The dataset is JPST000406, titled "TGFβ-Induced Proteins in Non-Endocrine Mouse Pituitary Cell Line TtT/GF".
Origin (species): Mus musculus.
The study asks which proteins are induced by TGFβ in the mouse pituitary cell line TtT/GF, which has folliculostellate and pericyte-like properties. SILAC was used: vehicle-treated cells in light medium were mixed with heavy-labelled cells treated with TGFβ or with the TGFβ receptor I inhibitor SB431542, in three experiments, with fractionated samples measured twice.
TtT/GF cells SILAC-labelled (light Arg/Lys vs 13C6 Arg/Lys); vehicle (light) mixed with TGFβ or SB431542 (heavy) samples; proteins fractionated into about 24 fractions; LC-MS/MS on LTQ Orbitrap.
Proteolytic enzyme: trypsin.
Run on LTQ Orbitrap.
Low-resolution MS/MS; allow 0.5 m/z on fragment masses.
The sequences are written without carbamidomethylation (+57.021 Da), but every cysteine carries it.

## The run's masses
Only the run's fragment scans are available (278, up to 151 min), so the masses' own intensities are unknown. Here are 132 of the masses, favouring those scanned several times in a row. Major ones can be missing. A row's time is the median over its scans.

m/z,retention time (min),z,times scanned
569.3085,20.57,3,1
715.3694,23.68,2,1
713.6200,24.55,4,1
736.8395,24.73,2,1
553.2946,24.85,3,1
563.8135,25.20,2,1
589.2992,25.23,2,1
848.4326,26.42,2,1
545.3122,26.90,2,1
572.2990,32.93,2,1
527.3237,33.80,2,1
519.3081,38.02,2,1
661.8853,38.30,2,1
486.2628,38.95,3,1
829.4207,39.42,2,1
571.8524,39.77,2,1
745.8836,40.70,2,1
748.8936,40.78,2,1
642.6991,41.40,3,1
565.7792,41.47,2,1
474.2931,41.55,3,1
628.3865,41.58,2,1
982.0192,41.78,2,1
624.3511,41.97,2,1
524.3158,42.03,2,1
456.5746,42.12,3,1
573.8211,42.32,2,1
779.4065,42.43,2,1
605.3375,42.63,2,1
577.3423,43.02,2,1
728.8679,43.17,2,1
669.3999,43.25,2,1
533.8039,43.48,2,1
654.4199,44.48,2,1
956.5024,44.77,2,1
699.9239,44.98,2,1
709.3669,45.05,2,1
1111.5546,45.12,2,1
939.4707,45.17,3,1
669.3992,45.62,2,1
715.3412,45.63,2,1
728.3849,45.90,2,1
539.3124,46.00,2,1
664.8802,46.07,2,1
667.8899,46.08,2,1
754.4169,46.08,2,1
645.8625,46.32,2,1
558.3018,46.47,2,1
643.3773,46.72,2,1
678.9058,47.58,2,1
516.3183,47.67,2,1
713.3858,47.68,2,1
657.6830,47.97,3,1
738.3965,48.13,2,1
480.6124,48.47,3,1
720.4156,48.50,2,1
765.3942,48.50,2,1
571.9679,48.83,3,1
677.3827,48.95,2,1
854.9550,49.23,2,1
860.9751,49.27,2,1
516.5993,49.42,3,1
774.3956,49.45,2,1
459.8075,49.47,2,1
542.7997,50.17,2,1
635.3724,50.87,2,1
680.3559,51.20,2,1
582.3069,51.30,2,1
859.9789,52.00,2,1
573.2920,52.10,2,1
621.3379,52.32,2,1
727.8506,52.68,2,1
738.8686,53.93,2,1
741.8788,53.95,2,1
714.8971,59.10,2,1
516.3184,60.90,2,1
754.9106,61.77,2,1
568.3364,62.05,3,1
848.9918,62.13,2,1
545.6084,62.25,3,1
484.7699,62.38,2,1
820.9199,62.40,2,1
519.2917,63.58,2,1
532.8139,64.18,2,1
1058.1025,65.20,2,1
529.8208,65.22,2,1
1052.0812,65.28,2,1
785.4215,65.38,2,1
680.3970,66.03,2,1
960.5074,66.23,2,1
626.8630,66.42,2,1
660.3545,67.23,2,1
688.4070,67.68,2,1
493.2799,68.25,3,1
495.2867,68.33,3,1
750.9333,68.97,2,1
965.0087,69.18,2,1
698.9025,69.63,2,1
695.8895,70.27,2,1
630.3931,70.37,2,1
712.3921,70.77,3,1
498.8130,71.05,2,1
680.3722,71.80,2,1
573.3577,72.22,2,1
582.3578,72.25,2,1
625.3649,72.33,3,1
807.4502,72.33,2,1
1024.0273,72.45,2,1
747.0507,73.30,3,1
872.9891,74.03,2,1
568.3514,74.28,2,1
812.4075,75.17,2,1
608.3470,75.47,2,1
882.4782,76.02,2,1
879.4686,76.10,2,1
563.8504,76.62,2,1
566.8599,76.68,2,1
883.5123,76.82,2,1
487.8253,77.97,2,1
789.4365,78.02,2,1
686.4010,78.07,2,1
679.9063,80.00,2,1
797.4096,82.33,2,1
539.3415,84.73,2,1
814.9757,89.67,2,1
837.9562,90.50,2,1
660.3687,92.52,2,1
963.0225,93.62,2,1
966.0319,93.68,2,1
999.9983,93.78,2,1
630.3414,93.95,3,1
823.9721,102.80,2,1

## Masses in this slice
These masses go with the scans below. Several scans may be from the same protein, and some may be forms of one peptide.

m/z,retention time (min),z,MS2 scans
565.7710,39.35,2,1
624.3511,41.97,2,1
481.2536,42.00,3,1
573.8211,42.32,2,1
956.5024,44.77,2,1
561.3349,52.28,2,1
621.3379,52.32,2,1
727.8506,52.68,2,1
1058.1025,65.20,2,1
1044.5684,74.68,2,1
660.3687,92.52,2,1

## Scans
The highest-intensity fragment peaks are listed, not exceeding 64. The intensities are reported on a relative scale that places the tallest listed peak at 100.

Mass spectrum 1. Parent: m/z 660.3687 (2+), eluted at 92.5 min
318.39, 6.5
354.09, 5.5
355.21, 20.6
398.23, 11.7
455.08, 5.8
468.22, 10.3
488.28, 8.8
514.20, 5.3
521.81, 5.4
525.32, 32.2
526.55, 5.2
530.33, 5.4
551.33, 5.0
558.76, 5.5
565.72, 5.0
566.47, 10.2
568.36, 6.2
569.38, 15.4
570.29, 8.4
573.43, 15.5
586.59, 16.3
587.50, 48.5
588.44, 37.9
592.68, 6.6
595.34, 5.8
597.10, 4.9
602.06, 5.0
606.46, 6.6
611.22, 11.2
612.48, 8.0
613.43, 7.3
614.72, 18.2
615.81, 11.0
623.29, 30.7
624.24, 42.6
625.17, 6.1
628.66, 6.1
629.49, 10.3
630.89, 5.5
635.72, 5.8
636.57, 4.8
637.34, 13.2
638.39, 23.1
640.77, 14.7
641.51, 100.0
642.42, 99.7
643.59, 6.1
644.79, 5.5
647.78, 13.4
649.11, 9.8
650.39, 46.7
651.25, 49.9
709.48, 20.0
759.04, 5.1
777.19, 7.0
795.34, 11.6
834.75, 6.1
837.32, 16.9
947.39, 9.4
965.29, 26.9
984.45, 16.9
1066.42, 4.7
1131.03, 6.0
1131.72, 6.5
Explained peaks: 355.21 -> y3 | 468.22 -> y4 | 525.32 -> y5 | 638.39 -> y6 | 709.48 -> y7 | 837.32 -> y8 | 984.45 -> y9 | 1131.72 -> y10 | 566.47 -> y10^2 | 611.22 -> b5 | 795.34 -> b7 | 1066.42 -> b10 | 947.39 -> b9-H2O | 455.08 -> a4 | 651.25 -> p-H2O^2
Best candidate: TSFFQALGITTK[+6.0201]
Match confidence: high, 99%
Could also be: none in contention

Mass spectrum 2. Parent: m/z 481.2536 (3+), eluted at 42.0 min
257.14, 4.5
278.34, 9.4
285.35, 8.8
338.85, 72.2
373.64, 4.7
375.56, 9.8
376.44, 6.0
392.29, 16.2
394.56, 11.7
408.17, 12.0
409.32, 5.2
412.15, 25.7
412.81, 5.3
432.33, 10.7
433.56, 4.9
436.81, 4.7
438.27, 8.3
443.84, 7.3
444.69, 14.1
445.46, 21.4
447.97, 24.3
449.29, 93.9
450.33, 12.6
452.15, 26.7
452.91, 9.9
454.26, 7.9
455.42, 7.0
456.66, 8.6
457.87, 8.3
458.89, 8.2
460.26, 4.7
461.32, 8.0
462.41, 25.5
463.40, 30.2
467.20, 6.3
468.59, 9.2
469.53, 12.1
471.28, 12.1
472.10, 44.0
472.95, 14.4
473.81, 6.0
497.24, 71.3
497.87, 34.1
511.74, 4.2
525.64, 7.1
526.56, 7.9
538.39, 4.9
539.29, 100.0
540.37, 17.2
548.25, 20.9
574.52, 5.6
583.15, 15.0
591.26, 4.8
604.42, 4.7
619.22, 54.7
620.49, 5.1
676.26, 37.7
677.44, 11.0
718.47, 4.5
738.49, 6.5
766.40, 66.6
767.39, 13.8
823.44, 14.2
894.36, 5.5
Explained peaks: 278.34 -> y2 | 392.29 -> y3 | 539.29 -> y4 | 676.26 -> y5 | 338.85 -> y5^2 | 823.44 -> y6 | 412.15 -> y6^2 | 894.36 -> y7 | 447.97 -> y7^2 | 497.24 -> y8^2 | 449.29 -> b4 | 548.25 -> b5 | 619.22 -> b6 | 766.40 -> b7 | 452.15 -> b8^2 | 450.33 -> b4 isotope | 540.37 -> y4 isotope | 677.44 -> y5 isotope | 767.39 -> b7 isotope
Best candidate: R[+6.0201]GNDVAFHFNPR[+6.0201]
Match confidence: high, 99%
Could also be: none in contention

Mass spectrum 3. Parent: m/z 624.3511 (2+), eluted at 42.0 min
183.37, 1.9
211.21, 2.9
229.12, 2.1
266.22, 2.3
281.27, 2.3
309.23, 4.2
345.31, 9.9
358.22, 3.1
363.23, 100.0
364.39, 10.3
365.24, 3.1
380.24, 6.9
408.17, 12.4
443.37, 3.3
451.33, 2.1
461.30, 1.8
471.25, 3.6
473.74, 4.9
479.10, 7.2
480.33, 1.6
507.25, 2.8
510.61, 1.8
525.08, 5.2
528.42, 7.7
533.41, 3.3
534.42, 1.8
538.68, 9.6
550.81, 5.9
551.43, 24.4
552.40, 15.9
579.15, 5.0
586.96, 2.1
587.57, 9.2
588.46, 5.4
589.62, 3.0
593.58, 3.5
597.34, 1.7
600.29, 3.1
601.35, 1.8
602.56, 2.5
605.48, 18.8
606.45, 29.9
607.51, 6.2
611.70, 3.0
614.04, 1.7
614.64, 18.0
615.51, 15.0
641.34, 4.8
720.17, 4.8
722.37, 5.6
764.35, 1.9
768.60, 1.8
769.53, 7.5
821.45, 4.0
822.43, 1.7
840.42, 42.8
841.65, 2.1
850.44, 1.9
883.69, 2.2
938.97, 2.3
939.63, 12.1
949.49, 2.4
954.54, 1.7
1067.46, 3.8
Explained peaks: 528.42 -> y4 | 641.34 -> y5 | 769.53 -> y6 | 840.42 -> y7 | 939.63 -> y8 | 538.68 -> y9^2 | 309.23 -> b4 | 408.17 -> b5 | 479.10 -> b6 | 883.69 -> b9 | 954.54 -> b10 | 1067.46 -> b11 | 461.30 -> b6-H2O | 281.27 -> a4 | 380.24 -> a5 | 451.33 -> a6
Best candidate: GGGHVAQIYAIR[+6.0201]
Match confidence: high, 99%
Could also be: none in contention

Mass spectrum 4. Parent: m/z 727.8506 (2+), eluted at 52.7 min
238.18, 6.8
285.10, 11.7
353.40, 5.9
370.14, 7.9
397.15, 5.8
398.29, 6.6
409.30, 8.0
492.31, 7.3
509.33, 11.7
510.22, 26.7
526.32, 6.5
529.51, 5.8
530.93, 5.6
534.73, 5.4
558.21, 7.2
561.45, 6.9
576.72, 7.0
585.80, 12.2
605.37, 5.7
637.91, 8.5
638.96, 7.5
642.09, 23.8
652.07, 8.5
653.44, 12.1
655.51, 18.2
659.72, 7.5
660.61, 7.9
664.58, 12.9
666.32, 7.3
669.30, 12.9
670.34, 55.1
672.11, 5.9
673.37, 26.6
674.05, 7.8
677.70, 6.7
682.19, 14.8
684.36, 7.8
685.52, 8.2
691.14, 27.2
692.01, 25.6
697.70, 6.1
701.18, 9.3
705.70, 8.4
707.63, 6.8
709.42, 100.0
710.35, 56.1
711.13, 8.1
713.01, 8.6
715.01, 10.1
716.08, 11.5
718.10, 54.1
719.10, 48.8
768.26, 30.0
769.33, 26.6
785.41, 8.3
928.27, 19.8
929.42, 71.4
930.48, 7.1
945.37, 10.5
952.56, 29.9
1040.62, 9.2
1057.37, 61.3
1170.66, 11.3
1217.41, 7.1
Explained peaks: 238.18 -> y2 | 409.30 -> y4 | 510.22 -> y5 | 670.34 -> y6 | 769.33 -> y7 | 929.42 -> y8 | 1057.37 -> y9 | 585.80 -> y10^2 | 285.10 -> b3 | 398.29 -> b4 | 526.32 -> b5 | 785.41 -> b7 | 945.37 -> b8 | 1217.41 -> b11 | 492.31 -> y5-H2O | 576.72 -> y10-H2O^2 | 509.33 -> b5-NH3 | 669.30 -> b6-NH3 | 768.26 -> b7-NH3 | 928.27 -> b8-NH3 | 370.14 -> a4 | 930.48 -> y8 isotope
Best candidate: GNLLQCVCTGNGR[+6.0201]
Match confidence: high, 99%
Could also be: none in contention

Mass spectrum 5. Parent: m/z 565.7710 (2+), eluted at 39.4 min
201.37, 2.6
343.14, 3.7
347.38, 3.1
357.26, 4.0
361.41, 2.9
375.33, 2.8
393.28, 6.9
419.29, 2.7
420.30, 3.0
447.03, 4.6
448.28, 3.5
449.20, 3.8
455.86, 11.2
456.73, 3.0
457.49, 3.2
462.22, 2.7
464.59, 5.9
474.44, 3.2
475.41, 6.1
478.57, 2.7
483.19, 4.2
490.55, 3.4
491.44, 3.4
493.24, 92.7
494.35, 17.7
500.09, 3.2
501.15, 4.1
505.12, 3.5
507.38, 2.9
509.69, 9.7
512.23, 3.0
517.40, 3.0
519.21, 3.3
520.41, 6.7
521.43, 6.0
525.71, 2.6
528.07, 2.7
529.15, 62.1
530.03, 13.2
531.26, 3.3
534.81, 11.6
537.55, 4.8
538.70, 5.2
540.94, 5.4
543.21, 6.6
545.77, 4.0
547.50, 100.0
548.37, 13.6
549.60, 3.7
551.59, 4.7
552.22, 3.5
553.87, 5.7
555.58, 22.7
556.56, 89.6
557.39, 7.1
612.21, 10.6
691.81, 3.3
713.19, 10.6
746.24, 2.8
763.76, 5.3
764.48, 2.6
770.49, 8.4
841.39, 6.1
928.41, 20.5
Explained peaks: 612.21 -> y5 | 713.19 -> y6 | 770.49 -> y7 | 841.39 -> y8 | 928.41 -> y9 | 519.21 -> b6 | 455.86 -> y9-H2O^2 | 343.14 -> b4-H2O | 501.15 -> b6-H2O | 746.24 -> b9-H2O | 556.56 -> p-H2O^2
Best candidate: TTSAGTGGMWR[+6.0201]
Match confidence: high, 99%
Could also be: none in contention

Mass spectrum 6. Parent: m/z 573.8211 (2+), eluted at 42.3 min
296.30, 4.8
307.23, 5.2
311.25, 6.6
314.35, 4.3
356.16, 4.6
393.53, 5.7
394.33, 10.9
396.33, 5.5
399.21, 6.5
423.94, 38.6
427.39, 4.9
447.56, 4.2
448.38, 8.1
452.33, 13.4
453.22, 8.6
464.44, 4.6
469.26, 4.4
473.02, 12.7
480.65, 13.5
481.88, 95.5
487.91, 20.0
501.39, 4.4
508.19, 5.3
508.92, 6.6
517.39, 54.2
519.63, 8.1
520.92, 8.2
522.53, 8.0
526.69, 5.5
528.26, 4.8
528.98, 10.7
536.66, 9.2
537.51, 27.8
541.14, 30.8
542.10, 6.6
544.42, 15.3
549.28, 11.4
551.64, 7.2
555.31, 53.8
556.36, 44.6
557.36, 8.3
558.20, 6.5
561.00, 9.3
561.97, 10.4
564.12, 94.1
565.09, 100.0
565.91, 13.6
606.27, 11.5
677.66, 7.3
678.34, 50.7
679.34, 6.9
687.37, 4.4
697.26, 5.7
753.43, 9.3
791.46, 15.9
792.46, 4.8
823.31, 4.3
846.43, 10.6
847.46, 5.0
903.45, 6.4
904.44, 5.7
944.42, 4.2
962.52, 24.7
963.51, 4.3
Explained peaks: 307.23 -> y3 | 394.33 -> y4 | 541.14 -> y5 | 678.34 -> y6 | 791.46 -> y7 | 396.33 -> y7^2 | 962.52 -> y9 | 481.88 -> y9^2 | 517.39 -> y10^2 | 356.16 -> b4 | 469.26 -> b5 | 606.27 -> b6 | 753.43 -> b7 | 944.42 -> y9-H2O | 452.33 -> b5-NH3 | 823.31 -> b8-NH3 | 565.09 -> p-H2O^2 | 542.10 -> y5 isotope | 679.34 -> y6 isotope | 792.46 -> y7 isotope | 963.51 -> y9 isotope
Best candidate: LAGNLHFSGPK[+6.0201]
Match confidence: high, 99%
Could also be: none in contention

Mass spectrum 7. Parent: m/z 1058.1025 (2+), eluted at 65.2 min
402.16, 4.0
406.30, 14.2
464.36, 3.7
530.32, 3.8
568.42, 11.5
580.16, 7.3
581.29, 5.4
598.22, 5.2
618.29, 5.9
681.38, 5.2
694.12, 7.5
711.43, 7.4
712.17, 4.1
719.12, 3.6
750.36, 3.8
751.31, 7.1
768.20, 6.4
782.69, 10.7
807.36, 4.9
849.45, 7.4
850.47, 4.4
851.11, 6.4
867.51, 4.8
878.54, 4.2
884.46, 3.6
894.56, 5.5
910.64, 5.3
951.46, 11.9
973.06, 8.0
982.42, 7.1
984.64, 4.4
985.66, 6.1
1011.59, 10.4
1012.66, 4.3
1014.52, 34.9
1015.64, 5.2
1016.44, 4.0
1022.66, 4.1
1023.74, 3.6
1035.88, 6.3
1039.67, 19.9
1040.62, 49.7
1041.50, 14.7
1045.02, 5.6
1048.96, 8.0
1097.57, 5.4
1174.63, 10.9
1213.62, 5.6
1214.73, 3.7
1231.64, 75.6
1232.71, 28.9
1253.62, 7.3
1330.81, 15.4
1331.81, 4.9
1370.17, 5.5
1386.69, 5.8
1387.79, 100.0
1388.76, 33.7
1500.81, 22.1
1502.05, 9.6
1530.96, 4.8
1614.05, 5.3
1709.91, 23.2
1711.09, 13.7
Explained peaks: 406.30 -> y4 | 568.42 -> y5 | 681.38 -> y6 | 782.69 -> y7 | 910.64 -> y8 | 1011.59 -> y9 | 1174.63 -> y10 | 1231.64 -> y11 | 1330.81 -> y12 | 1387.79 -> y13 | 1500.81 -> y14 | 1614.05 -> y15 | 851.11 -> y16^2 | 894.56 -> y17^2 | 951.46 -> y18^2 | 884.46 -> b9 | 1709.91 -> b16 | 1213.62 -> y11-H2O | 598.22 -> b6-NH3 | 711.43 -> b7-NH3 | 867.51 -> b9-NH3 | 1012.66 -> y9 isotope | 1232.71 -> y11 isotope | 1331.81 -> y12 isotope | 1388.76 -> y13 isotope | 1711.09 -> b16 isotope
Best candidate: VNNSSLIGVGYTQTLR[+6.0201]PGVK[+6.0201]
Match confidence: high, 99%
Could also be: none in contention

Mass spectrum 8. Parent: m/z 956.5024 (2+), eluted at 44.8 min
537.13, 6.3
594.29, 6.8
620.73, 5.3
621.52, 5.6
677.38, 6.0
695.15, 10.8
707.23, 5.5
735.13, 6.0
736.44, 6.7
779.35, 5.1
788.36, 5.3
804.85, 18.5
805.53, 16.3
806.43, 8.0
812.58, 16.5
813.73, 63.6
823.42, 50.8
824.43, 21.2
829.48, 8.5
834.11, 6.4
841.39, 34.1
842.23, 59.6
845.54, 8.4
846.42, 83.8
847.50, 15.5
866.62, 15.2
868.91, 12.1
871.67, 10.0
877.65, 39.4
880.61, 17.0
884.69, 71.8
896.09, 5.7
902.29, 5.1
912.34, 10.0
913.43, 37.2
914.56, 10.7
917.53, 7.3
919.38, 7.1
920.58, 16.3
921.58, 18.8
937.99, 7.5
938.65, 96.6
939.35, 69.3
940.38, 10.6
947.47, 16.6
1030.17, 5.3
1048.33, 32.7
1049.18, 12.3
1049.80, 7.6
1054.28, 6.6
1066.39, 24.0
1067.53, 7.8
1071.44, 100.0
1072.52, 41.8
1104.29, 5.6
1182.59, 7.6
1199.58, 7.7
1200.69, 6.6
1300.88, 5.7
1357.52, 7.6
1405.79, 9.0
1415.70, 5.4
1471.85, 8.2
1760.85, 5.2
Explained peaks: 621.52 -> y5 | 846.42 -> y7 | 1071.44 -> y9 | 1199.58 -> y10 | 1357.52 -> y12 | 1471.85 -> y14 | 736.44 -> y14^2 | 813.73 -> y16^2 | 842.23 -> y17^2 | 877.65 -> y18^2 | 841.39 -> b11 | 1066.39 -> b13 | 829.48 -> y7-NH3 | 1182.59 -> y10-NH3 | 537.13 -> b8-H2O | 594.29 -> b9-H2O | 695.15 -> b10-H2O | 823.42 -> b11-H2O | 1048.33 -> b13-H2O | 947.47 -> p-H2O^2 | 824.43 -> b11-H2O isotope | 847.50 -> y7 isotope | 1049.18 -> b13-H2O isotope | 1067.53 -> b13 isotope | 1072.52 -> y9 isotope | 1200.69 -> y10 isotope
Best candidate: ASAGPGGGGTQPQPQLNQLK[+6.0201]
Match confidence: high, 99%
Could also be: none in contention

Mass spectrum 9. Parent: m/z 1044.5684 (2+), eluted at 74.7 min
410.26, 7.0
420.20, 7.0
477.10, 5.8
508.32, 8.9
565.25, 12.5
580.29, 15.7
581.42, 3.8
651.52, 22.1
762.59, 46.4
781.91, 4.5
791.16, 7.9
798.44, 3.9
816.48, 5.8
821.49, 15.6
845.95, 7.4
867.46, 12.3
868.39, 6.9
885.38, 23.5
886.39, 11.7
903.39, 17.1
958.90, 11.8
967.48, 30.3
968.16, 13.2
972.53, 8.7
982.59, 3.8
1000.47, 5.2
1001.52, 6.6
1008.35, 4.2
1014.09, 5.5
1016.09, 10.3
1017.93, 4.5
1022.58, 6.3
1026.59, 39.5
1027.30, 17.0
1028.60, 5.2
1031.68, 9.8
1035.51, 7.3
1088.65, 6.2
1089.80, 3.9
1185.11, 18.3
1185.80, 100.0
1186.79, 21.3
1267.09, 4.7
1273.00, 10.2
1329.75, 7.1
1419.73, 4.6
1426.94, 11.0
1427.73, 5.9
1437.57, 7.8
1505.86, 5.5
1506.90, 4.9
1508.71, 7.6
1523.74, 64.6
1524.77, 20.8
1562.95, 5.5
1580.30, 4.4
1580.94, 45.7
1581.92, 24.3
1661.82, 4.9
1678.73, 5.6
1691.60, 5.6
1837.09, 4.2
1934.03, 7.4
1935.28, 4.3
Explained peaks: 410.26 -> y4 | 580.29 -> y6 | 651.52 -> y7 | 821.49 -> y9 | 1031.68 -> y11 | 1088.65 -> y12 | 1185.80 -> y13 | 1273.00 -> y14 | 1329.75 -> y15 | 1426.94 -> y16 | 1523.74 -> y17 | 762.59 -> y17^2 | 1580.94 -> y18 | 791.16 -> y18^2 | 1934.03 -> y22 | 967.48 -> y22^2 | 1016.09 -> y23^2 | 508.32 -> b6 | 565.25 -> b7 | 816.48 -> b10 | 903.39 -> b11 | 1000.47 -> b12 | 1508.71 -> b18 | 1505.86 -> y17-H2O | 1562.95 -> y18-H2O | 798.44 -> b10-H2O | 885.38 -> b11-H2O | 982.59 -> b12-H2O | 1419.73 -> b17-H2O | 1661.82 -> b20-NH3 | 972.53 -> a12 | 1035.51 -> p-H2O^2 | 581.42 -> y6 isotope | 1089.80 -> y12 isotope | 1186.79 -> y13 isotope | 1524.77 -> y17 isotope | 1581.92 -> y18 isotope
Best candidate: GPPGAQGPPGSPGPLGIAGLTGAR[+6.0201]
Match confidence: high, 99%
Could also be: none in contention

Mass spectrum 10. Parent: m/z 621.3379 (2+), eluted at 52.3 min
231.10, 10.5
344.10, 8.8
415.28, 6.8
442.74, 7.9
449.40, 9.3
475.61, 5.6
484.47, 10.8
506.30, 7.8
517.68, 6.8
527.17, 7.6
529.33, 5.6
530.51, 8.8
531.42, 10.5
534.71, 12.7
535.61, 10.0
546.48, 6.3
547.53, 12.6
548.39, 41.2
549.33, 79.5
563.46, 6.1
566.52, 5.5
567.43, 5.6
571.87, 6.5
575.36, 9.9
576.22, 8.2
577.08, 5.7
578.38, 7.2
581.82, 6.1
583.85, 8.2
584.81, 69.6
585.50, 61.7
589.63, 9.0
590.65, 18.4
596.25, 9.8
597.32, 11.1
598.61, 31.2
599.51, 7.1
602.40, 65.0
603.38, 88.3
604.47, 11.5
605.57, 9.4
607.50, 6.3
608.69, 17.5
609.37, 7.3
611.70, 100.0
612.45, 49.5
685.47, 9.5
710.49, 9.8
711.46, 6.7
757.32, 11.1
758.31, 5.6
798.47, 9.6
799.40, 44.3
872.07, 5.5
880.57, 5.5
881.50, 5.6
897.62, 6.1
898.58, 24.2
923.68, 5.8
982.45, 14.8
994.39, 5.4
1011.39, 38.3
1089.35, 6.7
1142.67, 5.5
Explained peaks: 598.61 -> y5 | 685.47 -> y6 | 799.40 -> y7 | 898.58 -> y8 | 1011.39 -> y9 | 506.30 -> y9^2 | 1142.67 -> y10 | 571.87 -> y10^2 | 231.10 -> b2 | 344.10 -> b3 | 1089.35 -> b10 | 880.57 -> y8-H2O | 881.50 -> y8-NH3 | 994.39 -> y9-NH3 | 757.32 -> b7-H2O | 415.28 -> a4 | 529.33 -> a5 | 612.45 -> p-H2O^2 | 599.51 -> y5 isotope
Best candidate: VMLVNSMNTVK[+6.0201]
Match confidence: high, 99%
Could also be: none in contention

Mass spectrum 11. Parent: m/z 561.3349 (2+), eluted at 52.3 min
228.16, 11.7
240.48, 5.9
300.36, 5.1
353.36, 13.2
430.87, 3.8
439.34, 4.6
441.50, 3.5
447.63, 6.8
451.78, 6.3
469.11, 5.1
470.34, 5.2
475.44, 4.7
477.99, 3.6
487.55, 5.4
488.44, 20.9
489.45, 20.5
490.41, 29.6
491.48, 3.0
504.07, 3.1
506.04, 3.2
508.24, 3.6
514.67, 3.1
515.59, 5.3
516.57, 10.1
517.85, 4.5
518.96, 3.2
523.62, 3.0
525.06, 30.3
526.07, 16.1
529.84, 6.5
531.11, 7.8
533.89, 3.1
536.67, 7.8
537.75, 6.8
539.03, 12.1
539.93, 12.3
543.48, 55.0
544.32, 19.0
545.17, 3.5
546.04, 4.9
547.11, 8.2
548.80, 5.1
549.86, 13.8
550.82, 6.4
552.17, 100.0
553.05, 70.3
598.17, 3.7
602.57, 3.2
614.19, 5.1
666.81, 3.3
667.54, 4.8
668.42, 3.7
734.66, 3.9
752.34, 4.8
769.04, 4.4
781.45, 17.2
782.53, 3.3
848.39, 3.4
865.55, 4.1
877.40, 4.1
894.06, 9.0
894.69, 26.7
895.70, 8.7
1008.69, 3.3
Explained peaks: 353.36 -> y3 | 667.54 -> y6 | 781.45 -> y7 | 894.69 -> y8 | 1008.69 -> y9 | 228.16 -> b2 | 752.34 -> b7-NH3 | 865.55 -> b8-NH3 | 552.17 -> p-H2O^2 | 782.53 -> y7 isotope | 895.70 -> y8 isotope
Best candidate: LNLNNTVLSK[+6.0201]
Match confidence: high, 99%
Could also be: none in contention

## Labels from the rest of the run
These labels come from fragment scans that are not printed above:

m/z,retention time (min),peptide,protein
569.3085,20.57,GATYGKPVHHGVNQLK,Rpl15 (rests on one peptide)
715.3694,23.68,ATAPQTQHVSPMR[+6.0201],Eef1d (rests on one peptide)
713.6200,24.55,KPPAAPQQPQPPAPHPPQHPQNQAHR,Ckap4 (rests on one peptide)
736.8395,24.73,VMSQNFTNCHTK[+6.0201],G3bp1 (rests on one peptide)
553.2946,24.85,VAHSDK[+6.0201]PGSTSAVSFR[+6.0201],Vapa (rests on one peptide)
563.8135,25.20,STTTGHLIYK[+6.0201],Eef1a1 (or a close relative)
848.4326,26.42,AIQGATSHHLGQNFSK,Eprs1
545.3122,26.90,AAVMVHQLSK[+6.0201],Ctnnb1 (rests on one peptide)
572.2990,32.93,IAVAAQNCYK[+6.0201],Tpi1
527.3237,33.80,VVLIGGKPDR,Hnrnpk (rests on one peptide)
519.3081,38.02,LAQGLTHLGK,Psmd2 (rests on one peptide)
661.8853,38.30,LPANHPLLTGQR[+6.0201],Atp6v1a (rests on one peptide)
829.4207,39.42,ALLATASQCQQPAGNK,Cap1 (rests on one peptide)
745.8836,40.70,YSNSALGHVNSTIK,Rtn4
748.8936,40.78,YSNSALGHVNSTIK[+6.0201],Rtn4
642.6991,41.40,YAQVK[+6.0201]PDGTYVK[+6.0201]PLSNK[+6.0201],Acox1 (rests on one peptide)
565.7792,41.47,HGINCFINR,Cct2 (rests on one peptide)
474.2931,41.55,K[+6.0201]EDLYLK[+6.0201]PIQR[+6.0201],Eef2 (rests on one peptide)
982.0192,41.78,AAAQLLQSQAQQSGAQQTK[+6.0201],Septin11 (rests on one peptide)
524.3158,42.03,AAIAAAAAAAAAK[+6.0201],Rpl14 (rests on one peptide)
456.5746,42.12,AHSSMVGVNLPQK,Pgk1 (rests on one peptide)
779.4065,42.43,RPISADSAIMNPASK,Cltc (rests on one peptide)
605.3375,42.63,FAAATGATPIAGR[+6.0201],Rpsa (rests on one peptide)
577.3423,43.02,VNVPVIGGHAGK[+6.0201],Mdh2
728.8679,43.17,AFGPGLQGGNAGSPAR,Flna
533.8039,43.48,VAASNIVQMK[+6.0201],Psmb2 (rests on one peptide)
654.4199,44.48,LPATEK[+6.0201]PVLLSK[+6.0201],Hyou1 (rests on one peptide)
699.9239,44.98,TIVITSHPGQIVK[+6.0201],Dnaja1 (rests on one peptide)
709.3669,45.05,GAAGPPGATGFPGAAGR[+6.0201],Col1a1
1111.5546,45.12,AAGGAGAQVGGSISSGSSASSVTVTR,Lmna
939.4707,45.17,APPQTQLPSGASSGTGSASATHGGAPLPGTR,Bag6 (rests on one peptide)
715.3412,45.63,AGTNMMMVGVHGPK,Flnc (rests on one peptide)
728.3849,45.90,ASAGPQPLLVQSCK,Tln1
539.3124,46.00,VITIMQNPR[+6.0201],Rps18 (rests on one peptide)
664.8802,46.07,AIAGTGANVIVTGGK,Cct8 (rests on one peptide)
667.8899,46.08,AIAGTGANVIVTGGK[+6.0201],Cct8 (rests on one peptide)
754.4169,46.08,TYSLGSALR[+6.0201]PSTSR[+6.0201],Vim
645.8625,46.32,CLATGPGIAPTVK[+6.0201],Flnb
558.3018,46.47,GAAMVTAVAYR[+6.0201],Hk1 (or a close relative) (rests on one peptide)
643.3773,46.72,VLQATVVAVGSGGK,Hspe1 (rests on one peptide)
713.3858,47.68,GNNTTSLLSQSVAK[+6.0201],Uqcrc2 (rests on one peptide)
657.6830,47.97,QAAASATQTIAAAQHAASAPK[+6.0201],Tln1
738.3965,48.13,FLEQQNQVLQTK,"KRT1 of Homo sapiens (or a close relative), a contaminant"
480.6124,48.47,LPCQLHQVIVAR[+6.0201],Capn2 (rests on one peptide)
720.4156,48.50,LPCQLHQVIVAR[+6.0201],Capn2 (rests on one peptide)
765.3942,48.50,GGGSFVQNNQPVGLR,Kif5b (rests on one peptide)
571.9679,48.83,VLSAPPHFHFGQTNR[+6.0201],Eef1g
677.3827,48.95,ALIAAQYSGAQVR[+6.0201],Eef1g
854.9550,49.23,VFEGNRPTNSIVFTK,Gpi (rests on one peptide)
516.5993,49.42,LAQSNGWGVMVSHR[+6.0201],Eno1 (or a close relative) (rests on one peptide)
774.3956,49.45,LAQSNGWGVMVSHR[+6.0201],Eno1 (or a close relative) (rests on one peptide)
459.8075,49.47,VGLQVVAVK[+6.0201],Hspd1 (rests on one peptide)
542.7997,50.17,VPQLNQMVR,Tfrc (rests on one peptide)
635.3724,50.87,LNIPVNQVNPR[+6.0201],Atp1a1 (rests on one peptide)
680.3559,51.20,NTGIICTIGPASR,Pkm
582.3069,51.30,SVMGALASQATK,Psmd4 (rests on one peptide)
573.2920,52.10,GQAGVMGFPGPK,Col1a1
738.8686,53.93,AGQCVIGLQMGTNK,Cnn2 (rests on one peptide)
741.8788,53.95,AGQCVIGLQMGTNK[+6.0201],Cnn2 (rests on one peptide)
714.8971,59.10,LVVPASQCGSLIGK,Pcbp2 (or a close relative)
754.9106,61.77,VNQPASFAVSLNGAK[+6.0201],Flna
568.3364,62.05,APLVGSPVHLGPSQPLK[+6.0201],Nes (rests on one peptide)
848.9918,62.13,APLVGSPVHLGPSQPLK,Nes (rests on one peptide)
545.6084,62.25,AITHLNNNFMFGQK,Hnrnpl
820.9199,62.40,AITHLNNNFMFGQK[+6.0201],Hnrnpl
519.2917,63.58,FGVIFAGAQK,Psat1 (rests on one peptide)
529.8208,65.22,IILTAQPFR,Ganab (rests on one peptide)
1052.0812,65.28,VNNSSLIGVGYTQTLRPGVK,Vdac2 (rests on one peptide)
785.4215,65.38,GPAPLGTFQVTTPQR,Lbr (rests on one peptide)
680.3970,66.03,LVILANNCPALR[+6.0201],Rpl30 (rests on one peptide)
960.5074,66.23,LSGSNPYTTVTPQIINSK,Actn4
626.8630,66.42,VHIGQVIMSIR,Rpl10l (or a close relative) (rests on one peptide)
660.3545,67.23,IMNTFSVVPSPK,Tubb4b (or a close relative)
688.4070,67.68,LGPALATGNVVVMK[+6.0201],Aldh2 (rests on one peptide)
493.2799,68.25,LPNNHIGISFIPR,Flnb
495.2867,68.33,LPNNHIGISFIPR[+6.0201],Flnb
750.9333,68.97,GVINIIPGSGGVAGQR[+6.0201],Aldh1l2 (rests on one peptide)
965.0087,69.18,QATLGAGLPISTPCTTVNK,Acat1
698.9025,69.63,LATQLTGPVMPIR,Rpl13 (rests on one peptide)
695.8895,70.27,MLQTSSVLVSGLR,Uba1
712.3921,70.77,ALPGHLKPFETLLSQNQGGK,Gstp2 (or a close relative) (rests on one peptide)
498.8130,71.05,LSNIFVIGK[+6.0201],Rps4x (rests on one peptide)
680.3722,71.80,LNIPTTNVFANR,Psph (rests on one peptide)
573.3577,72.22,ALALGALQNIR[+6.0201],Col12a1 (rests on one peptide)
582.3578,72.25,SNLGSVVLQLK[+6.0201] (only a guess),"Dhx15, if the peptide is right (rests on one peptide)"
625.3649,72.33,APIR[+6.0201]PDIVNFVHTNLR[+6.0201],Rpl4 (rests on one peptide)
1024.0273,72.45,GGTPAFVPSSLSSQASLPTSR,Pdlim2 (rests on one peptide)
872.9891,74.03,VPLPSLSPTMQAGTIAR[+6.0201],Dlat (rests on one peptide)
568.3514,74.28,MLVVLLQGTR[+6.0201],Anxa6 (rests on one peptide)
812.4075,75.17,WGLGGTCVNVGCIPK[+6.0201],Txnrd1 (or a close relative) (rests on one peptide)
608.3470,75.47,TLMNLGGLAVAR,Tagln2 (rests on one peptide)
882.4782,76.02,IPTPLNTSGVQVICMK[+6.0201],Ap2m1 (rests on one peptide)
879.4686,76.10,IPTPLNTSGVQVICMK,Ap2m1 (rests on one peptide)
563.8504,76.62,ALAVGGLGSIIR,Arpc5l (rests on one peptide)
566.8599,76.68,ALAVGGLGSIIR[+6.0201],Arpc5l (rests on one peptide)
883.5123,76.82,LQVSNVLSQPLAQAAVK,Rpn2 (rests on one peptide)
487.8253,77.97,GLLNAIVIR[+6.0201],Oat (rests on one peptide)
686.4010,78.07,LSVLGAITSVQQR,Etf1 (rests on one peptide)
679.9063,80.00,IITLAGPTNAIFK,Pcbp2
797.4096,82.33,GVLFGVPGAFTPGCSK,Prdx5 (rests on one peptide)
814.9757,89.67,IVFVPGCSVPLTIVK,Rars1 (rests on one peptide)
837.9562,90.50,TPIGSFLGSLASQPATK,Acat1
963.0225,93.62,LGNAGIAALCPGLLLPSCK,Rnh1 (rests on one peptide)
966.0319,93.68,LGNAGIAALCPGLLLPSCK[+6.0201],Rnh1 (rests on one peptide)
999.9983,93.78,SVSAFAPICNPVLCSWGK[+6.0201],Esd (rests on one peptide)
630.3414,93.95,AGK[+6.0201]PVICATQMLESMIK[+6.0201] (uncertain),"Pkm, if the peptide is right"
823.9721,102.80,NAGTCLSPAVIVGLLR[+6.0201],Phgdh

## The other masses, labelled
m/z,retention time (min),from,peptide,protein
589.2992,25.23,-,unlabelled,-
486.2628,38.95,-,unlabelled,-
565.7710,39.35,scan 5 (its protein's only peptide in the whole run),TTSAGTGGMWR[+6.0201],Sec61b (rests on one peptide)
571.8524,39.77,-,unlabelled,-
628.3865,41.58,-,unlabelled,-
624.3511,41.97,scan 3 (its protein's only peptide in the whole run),GGGHVAQIYAIR[+6.0201],Rps16 (rests on one peptide)
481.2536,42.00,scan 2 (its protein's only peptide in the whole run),R[+6.0201]GNDVAFHFNPR[+6.0201],Lgals3 (rests on one peptide)
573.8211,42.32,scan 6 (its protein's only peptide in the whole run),LAGNLHFSGPK[+6.0201],Ahnak (rests on one peptide)
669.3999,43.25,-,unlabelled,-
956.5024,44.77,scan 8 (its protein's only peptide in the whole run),ASAGPGGGGTQPQPQLNQLK[+6.0201],Ddx6 (rests on one peptide)
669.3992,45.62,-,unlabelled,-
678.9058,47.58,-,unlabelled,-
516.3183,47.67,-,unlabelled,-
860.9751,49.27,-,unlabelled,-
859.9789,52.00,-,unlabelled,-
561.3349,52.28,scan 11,LNLNNTVLSK[+6.0201],Eprs1
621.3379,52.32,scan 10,VMLVNSMNTVK[+6.0201],Vcl
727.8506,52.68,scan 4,GNLLQCVCTGNGR[+6.0201],Fn1
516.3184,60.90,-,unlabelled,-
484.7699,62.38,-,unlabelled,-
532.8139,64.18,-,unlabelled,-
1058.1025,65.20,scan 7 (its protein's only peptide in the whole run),VNNSSLIGVGYTQTLR[+6.0201]PGVK[+6.0201],Vdac2 (rests on one peptide)
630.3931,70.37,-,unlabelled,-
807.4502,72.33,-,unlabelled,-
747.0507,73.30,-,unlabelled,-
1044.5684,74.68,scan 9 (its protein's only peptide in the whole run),GPPGAQGPPGSPGPLGIAGLTGAR[+6.0201],Col3a1 (rests on one peptide)
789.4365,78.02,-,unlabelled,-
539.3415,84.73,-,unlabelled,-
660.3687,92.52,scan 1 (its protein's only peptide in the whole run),TSFFQALGITTK[+6.0201],Rplp0 (rests on one peptide)